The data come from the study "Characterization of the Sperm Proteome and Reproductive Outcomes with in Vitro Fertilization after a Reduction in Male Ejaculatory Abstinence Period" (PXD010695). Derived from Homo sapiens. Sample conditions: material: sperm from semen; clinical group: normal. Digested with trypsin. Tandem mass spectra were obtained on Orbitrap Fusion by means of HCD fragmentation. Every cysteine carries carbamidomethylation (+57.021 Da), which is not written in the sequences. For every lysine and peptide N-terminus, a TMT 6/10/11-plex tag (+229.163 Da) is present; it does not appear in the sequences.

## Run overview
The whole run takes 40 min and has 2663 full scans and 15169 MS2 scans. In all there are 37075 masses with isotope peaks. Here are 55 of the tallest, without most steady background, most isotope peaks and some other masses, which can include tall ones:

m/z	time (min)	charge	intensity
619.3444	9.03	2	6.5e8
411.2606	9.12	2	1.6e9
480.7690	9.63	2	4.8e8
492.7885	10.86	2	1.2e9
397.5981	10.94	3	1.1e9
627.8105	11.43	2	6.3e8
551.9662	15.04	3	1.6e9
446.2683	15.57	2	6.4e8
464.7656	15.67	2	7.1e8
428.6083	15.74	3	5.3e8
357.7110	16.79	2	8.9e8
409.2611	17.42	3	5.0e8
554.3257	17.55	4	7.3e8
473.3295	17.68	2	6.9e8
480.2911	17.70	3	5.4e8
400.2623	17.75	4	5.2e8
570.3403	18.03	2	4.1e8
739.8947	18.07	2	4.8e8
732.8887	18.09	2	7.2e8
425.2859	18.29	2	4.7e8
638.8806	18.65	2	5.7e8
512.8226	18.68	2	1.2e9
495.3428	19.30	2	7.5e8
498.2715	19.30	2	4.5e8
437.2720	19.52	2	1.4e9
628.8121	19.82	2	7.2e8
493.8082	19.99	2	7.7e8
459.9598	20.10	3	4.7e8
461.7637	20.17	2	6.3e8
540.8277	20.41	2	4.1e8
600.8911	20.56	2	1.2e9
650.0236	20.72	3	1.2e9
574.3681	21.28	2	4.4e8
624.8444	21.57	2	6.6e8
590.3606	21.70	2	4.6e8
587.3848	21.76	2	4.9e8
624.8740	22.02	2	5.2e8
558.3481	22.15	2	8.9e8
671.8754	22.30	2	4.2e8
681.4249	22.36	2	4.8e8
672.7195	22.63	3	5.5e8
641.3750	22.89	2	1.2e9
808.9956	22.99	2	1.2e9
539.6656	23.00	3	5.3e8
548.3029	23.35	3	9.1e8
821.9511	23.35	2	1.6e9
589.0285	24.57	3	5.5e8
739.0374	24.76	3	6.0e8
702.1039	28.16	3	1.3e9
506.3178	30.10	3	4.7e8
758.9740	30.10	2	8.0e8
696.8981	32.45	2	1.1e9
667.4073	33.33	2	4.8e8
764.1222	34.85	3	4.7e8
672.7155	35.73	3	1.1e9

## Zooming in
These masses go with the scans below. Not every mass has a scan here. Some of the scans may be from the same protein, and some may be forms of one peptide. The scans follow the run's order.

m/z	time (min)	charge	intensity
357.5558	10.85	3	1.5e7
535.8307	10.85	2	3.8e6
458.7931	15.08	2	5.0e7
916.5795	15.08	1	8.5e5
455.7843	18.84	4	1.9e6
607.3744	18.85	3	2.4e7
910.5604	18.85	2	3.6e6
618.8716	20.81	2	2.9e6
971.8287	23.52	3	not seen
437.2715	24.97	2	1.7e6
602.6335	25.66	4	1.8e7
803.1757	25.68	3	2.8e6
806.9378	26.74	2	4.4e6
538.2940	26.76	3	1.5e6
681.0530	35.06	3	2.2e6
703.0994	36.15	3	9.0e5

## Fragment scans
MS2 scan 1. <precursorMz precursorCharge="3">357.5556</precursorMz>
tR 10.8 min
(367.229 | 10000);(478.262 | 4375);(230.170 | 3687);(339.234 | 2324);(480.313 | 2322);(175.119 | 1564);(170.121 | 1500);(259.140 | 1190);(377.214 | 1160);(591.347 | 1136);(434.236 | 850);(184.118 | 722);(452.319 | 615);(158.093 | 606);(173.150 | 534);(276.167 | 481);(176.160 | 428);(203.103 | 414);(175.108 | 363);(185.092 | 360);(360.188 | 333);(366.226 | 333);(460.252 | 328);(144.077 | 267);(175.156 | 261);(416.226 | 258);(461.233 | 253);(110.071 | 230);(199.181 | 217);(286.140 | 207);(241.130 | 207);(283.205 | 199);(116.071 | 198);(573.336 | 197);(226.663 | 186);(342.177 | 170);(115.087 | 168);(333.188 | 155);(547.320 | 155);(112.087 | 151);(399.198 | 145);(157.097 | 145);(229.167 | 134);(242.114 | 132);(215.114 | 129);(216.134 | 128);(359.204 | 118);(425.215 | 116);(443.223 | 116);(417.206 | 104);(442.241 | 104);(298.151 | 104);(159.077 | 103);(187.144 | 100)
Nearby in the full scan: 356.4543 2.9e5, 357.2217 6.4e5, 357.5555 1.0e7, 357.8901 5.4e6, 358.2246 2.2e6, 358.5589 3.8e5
Identified fragments: immonium H = 110.07, immonium R-NH3 = 112.09, y1-NH3 = 158.09, int TT-CO = 175.11, y1 = 175.12, b1++ = 184.12, int TT-H2O = 185.09, int TT = 203.10, intact tag = 230.17, y2-NH3 = 259.14, y2 = 276.17, a1 = 339.23, y3-H2O = 359.20, y3-NH3 = 360.19, b1 = 367.23, y3 = 377.21, a2 = 452.32, y4-H2O = 460.25, y4-NH3 = 461.23, y4 = 478.26, b2 = 480.31, y5-H2O = 573.34, y5 = 591.35
Best hit: HIITTTR
Match confidence: 99%
From: 3'(2'),5'-bisphosphate nucleotidase 1 (BPNT1, O95861)

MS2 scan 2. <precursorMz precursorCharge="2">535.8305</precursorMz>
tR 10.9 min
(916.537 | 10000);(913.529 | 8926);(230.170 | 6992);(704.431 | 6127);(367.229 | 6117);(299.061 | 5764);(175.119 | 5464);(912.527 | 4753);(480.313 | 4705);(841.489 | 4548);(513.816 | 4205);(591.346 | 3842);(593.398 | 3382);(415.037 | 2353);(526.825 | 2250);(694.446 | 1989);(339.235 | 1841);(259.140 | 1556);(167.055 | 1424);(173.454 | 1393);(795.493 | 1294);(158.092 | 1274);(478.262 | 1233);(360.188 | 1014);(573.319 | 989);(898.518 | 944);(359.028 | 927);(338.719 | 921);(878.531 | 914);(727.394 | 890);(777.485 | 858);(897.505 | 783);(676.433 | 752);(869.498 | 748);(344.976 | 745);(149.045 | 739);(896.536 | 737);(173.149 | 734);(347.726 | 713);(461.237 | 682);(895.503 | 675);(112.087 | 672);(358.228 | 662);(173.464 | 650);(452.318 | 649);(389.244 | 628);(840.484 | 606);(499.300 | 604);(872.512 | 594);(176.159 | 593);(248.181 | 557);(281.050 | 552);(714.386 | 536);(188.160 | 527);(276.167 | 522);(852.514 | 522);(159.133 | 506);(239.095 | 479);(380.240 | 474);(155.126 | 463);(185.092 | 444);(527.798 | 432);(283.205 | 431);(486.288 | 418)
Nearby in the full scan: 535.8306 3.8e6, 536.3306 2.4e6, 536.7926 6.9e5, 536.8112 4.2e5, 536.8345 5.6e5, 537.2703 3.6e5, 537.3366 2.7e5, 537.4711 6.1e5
The same neutral mass as scan 1, at another charge and at about the same time. The peaks in common include scan 1's b1, b2, y1, y2, y4 and y5.
Identified fragments: immonium R-NH3 = 112.09, y1-NH3 = 158.09, y1 = 175.12, intact tag = 230.17, y2-NH3 = 259.14, y2 = 276.17, b4-H2O++ = 338.72, a1 = 339.24, b4++ = 347.73, y3-NH3 = 360.19, b1 = 367.23, b5-H2O++ = 389.24, a2 = 452.32, y4-NH3 = 461.24, y4 = 478.26, b2 = 480.31, parent-H2O++ = 526.83, y5 = 591.35, b3 = 593.40, b4-H2O = 676.43, b4 = 694.45, y6 = 704.43, b5-H2O = 777.49, b5 = 795.49, b6-H2O = 878.53, b6 = 896.54
Best hit: HIITTTR
Match confidence: 99%
From: 3'(2'),5'-bisphosphate nucleotidase 1 (BPNT1, O95861)

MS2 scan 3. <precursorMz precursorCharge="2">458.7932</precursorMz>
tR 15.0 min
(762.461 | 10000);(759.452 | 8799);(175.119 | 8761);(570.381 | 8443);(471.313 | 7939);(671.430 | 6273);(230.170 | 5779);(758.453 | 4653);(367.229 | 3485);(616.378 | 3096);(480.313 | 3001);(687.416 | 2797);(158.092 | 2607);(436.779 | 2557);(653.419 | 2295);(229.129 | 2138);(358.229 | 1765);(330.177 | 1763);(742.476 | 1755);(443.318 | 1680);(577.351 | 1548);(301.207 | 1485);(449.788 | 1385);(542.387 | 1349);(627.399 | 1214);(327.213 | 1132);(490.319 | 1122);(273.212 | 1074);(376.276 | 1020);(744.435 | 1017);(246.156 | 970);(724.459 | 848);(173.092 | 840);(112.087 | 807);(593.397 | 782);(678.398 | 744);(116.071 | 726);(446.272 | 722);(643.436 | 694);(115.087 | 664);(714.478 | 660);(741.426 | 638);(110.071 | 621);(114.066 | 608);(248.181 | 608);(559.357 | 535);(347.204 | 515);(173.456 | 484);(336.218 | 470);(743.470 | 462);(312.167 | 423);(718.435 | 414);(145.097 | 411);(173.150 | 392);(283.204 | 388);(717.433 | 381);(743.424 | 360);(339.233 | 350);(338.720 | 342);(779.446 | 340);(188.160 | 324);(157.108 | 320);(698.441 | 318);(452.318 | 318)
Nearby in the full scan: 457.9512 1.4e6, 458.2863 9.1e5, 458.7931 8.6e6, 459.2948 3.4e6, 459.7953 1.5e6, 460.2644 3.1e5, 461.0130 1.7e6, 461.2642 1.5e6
Identified fragments: immonium R-NH3 = 112.09, int TA-CO = 145.10, y1-H2O = 157.11, y1-NH3 = 158.09, int TA = 173.09, y1 = 175.12, y2-NH3 = 229.13, intact tag = 230.17, y2 = 246.16, a1 = 273.21, b1 = 301.21, y3-NH3 = 330.18, y3 = 347.20, b2 = 358.23, a3 = 443.32, y4 = 446.27, parent-H2O++ = 449.79, b3 = 471.31, a4 = 542.39, y5 = 559.36, b4 = 570.38, y6 = 616.38, a5 = 643.44, b5-H2O = 653.42, b5 = 671.43, b6-H2O = 724.46
Best hit: AGLVTAR
Match confidence: 99%
From: Cilia- and flagella-associated protein 77 (CFAP77, Q6ZQR2)

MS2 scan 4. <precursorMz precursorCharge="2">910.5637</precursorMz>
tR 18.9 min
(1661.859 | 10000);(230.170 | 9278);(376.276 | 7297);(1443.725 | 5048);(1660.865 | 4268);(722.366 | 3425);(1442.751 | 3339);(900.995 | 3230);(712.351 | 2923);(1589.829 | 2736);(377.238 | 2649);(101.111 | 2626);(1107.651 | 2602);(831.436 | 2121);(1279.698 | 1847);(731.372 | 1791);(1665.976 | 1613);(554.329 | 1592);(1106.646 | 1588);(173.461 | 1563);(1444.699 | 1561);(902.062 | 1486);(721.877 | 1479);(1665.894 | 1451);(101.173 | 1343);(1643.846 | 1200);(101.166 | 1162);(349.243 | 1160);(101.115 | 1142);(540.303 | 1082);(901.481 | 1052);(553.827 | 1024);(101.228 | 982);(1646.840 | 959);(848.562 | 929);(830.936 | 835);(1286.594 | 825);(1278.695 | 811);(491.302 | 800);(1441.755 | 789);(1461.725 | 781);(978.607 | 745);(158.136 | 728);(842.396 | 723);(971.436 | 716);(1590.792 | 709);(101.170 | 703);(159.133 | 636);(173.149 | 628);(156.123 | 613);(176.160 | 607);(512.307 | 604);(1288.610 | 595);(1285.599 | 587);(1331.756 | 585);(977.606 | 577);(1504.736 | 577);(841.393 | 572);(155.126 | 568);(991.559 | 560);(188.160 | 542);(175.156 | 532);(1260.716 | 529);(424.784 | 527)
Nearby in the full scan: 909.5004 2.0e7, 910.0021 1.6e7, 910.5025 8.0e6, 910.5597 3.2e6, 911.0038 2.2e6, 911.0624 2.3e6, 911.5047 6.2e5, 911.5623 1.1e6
Identified fragments: intact tag = 230.17, y1 = 376.28, parent-NH3++ = 902.06, y7 = 991.56, b7 = 1260.72, b8 = 1331.76
Best hit: LKETSENALK
Match confidence: 90%
From: Heat shock 70 kDa protein 4L (HSPA4L, O95757)
Probably mixed in: FYGDEEKDK (2+, m/z 909.50): y2 = 491.30, b2 = 540.30, b4 = 712.35, b5 = 841.39, y3 = 848.56, y4 = 977.61, y5 = 1106.65, y7 = 1278.70, y8 = 1441.76

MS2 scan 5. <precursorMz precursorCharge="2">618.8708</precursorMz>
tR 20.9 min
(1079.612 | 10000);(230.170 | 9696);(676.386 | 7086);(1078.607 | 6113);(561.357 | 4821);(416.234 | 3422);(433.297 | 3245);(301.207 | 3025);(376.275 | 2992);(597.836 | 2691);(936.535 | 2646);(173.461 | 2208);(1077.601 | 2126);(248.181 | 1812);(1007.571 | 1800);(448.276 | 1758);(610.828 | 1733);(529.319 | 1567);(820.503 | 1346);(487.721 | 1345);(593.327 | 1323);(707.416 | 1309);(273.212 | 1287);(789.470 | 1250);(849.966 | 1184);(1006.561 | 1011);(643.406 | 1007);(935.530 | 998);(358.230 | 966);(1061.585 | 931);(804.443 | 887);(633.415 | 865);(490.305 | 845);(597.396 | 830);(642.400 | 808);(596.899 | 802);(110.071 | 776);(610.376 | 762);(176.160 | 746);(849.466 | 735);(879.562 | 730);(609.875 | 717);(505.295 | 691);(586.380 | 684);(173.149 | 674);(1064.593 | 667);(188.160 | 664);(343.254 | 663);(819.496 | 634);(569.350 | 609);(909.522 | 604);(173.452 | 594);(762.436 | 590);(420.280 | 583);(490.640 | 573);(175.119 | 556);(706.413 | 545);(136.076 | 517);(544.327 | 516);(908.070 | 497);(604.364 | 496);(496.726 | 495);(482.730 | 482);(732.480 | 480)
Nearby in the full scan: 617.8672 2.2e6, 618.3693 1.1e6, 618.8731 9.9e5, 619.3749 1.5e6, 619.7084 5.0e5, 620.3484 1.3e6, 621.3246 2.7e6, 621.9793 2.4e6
Identified fragments: intact tag = 230.17, a1 = 273.21, b1 = 301.21, y1 = 376.28, a2 = 420.28, y2 = 433.30, b2 = 448.28, y3-NH3 = 544.33, b3 = 561.36, b4 = 676.39, y5 = 789.47, b5 = 804.44, y6 = 936.54
Best hit: AFIDQGK
Match confidence: 99%
From: GTP:AMP phosphotransferase AK3, mitochondrial (AK3, Q9UIJ7)
Probably mixed in: ADIICGK (2+, m/z 617.87): b2 = 416.23, b3 = 529.32, y3 = 593.33, b4 = 642.40, y4 = 706.41, y5 = 819.50

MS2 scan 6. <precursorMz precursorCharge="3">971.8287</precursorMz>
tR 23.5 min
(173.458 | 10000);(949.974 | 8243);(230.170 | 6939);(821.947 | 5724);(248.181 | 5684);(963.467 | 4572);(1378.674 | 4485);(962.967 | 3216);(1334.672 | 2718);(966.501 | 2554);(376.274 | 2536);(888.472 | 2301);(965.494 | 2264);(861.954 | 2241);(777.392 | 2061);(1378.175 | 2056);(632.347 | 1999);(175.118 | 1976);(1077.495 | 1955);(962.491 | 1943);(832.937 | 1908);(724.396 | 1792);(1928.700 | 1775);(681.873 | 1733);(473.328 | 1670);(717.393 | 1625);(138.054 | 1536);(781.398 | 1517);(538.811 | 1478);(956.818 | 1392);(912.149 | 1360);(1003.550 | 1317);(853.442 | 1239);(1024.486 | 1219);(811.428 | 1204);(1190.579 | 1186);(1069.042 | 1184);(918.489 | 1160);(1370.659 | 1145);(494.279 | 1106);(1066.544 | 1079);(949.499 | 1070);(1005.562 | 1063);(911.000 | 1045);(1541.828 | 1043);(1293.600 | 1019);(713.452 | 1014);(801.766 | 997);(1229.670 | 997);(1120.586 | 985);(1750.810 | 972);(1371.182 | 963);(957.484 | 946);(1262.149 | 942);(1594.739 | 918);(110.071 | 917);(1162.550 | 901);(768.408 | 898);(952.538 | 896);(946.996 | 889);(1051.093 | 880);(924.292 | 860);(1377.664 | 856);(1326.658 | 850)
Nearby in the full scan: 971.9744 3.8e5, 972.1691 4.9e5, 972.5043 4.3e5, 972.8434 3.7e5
Identified fragments: y1 = 175.12, intact tag = 230.17, b5++ = 538.81, b8++ = 724.40, y6 = 777.39, b10++ = 811.43, b11-NH3++ = 853.44, b11++ = 861.95, b12++ = 918.49, b13++ = 947.00, parent-H2O+++ = 965.49, y9 = 1077.50, y10 = 1190.58, y12 = 1378.67, y14 = 1594.74
Best hit: MTQEKLEESSTIGQDQTLMER selected as M+1
Match confidence: 99%
From: SRSF protein kinase 1 (SRPK1, Q96SB4)

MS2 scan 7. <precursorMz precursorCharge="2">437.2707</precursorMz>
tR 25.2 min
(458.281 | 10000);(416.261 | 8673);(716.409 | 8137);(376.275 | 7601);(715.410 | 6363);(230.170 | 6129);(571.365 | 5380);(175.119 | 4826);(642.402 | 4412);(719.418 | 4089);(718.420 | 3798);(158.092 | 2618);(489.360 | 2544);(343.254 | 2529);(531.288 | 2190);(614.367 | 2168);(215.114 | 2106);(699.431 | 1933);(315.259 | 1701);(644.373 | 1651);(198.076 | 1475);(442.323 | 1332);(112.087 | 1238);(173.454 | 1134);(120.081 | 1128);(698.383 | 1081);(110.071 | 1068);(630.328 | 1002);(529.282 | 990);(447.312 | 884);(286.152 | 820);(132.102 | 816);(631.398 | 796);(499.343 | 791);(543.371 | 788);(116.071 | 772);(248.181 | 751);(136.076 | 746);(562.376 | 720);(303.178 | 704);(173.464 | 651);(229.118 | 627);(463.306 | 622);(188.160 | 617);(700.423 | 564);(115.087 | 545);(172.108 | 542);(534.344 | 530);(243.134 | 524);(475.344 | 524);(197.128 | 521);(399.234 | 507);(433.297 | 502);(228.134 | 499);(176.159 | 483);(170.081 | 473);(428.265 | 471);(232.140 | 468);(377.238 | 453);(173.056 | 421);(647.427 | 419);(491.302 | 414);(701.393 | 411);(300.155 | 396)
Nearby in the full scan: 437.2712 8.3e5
Identified fragments: no assignments
Best hit: no reliable match

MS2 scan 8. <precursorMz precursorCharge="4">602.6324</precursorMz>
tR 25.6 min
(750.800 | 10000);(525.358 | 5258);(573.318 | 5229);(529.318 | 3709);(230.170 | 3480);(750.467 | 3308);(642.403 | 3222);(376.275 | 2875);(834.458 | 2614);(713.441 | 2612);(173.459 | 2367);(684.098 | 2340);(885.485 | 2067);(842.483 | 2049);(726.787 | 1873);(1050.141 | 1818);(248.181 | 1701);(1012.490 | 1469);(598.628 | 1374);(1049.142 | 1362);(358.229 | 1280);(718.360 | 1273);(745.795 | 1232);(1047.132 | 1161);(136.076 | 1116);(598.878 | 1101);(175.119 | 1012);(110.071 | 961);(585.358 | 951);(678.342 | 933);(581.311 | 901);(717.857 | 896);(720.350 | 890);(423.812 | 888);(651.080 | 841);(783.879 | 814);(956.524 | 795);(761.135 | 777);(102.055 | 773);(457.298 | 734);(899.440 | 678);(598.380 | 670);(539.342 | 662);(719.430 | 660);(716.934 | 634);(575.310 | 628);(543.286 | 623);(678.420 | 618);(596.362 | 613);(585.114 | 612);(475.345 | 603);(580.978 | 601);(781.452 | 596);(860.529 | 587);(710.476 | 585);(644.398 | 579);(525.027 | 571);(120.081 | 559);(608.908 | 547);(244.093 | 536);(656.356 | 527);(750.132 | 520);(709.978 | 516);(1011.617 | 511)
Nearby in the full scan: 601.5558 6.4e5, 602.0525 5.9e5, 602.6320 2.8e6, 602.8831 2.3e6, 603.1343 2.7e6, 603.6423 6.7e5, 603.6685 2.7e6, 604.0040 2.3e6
Identified fragments: immonium E = 102.06, immonium Y = 136.08, intact tag = 230.17, b1 = 358.23, y1 = 376.28, y3++ = 423.81, b2 = 457.30, y7+++ = 525.36, b6++ = 596.36, parent-NH3++++ = 598.38, parent-NH3++++ isotope = 598.63, parent-NH3++++ 2nd isotope = 598.88, y6++ = 608.91, b7-NH3++ = 644.40, y10+++ = 651.08, y11+++ = 684.10, b8++ = 716.93, b4 = 719.43, b9++ = 781.45, b5 = 834.46
Best hit: QVYVDKLQELKK
Match confidence: 99%
From: Heat shock 70 kDa protein 4L (HSPA4L, O95757)

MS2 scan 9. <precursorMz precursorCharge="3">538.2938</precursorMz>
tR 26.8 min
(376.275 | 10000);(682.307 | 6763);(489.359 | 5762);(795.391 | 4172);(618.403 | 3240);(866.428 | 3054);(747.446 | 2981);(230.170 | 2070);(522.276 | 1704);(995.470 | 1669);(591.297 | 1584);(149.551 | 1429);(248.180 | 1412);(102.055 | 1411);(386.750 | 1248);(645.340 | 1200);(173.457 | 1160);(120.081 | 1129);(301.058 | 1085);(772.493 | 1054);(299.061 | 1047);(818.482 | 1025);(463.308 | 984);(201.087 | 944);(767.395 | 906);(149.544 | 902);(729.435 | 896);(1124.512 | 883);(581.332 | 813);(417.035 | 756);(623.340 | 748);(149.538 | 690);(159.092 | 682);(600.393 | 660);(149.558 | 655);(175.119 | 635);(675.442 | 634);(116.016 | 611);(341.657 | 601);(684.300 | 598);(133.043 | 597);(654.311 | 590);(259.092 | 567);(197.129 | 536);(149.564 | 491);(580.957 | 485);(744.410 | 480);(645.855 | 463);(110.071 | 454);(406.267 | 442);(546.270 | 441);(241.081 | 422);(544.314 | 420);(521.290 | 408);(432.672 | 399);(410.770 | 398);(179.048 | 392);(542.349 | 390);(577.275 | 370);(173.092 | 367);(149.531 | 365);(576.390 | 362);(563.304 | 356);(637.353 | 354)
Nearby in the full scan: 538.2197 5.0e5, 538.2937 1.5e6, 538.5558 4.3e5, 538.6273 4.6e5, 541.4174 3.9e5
Identified fragments: immonium E = 102.06, immonium C(cam) = 133.04, int AE-CO = 173.09, int AE = 201.09, intact tag = 230.17, int EE-H2O = 241.08, int EE = 259.09, y1 = 376.28, y2 = 489.36, b2 = 522.28, y3-H2O = 600.39, y3 = 618.40, a3 = 654.31, b3 = 682.31, y4-H2O = 729.44, y4 = 747.45, a4 = 767.40, b4 = 795.39, y5 = 818.48, b5 = 866.43, b6 = 995.47, b7 = 1124.51
Best hit: YECLAEEIK
Match confidence: 99%
From: DnaJ homolog subfamily C member 13 (DNAJC13, O75165)

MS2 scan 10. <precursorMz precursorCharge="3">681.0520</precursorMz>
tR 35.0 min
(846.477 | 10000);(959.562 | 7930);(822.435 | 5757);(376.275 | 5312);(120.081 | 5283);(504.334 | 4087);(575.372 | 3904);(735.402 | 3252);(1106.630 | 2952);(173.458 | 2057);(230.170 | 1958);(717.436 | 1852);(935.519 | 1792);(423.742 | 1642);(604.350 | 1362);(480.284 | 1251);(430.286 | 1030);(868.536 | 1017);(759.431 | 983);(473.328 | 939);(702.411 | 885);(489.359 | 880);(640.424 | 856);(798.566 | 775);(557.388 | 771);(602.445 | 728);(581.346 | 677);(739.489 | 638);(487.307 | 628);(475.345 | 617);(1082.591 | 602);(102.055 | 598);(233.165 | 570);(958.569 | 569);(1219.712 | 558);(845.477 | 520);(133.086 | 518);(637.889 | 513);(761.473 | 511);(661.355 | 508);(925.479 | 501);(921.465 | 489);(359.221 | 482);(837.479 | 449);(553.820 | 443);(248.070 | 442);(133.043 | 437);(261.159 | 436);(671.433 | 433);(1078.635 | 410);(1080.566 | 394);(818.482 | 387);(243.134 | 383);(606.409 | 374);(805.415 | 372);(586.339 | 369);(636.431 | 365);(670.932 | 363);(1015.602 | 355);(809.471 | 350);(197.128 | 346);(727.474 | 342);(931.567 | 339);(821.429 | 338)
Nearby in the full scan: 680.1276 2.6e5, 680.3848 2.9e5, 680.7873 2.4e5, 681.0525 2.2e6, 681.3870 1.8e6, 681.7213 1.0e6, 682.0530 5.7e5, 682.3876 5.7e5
Identified fragments: immonium E = 102.06, immonium F = 120.08, immonium C(cam) = 133.04, intact tag = 230.17, int LF-CO = 233.17, int LE = 243.13, int SC = 248.07, int LF = 261.16, y1 = 376.28, b2 = 430.29, y2-NH3 = 487.31, y2 = 504.33, y3 = 575.37, b4-H2O = 586.34, b4 = 604.35, b5 = 717.44, y4 = 735.40, y5-NH3 = 805.42, a6 = 818.48, y5 = 822.44, b6 = 846.48, a7 = 931.57, y6 = 935.52, b7 = 959.56, a8 = 1078.64, y7 = 1082.59, b8 = 1106.63, b9 = 1219.71
Best hit: SLSSLELFLSCAQK
Match confidence: 99%
From: Coiled-coil domain-containing protein 91 (CCDC91, Q7Z6B0)

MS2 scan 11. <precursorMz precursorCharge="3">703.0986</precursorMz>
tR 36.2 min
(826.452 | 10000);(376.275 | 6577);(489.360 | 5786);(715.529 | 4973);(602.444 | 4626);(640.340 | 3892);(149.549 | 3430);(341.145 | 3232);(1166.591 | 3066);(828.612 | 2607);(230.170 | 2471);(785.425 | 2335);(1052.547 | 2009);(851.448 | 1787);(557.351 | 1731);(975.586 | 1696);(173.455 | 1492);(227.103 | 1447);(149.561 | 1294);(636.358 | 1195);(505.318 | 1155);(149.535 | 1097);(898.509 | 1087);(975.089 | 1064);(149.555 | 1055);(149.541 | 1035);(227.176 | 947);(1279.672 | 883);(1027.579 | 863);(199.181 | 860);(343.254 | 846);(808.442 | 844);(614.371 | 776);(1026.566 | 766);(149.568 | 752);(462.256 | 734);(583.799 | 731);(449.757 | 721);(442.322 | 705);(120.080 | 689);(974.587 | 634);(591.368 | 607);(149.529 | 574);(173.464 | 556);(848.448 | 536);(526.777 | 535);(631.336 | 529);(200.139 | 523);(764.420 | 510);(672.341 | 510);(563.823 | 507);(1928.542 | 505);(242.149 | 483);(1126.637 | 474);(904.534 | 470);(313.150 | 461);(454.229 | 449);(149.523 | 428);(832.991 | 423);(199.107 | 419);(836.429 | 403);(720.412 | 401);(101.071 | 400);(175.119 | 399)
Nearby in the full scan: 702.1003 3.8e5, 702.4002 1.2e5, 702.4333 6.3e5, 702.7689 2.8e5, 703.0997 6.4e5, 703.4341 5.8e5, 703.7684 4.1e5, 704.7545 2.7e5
Identified fragments: int PE-CO = 199.11, int II-CO = 199.18, int PE = 227.10, int II = 227.18, intact tag = 230.17, int PEN = 341.15, b1 = 343.25, y1 = 376.28, b2 = 442.32, int PENI = 454.23, y2 = 489.36, b3 = 557.35, y3 = 602.44, b4 = 614.37, y4 = 715.53, b6-H2O = 808.44, b6 = 826.45, y5 = 828.61, b8 = 1052.55, b9 = 1166.59, b10 = 1279.67
Best hit: IVDGPDPENIILILK
Match confidence: 99%
From: DnaJ homolog subfamily C member 13 (DNAJC13, O75165)

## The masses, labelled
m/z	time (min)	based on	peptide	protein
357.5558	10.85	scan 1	HIITTTR	BPNT1
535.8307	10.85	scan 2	HIITTTR	BPNT1
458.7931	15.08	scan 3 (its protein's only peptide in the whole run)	AGLVTAR	CFAP77 (rests on one peptide)
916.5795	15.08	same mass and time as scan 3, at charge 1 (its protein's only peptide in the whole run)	AGLVTAR	CFAP77 (rests on one peptide)
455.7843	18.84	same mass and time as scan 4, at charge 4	LKETSENALK	HSPA4L
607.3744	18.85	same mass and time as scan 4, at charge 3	LKETSENALK	HSPA4L
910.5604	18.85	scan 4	LKETSENALK	HSPA4L
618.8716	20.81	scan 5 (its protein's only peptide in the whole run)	AFIDQGK	AK3 (rests on one peptide)
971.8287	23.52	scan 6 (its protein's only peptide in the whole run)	MTQEKLEESSTIGQDQTLMER selected as M+1	SRPK1 (rests on one peptide)
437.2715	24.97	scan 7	no label	-
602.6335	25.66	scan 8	QVYVDKLQELKK	HSPA4L
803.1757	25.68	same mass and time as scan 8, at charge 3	QVYVDKLQELKK	HSPA4L
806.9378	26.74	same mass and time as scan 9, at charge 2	YECLAEEIK	DNAJC13
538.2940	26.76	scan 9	YECLAEEIK	DNAJC13
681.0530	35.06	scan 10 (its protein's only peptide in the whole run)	SLSSLELFLSCAQK	CCDC91 (rests on one peptide)
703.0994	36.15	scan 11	IVDGPDPENIILILK	DNAJC13

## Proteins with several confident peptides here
- Scans 4 and 8: 2 peptides of Heat shock 70 kDa protein 4L (HSPA4L, O95757). These scans cover residues 125-134 and 672-683 of its 839 residues.
- Scans 9 and 11: 2 peptides of DnaJ homolog subfamily C member 13 (DNAJC13, O75165). These scans cover residues 818-826 and 1360-1374 of its 2243 residues.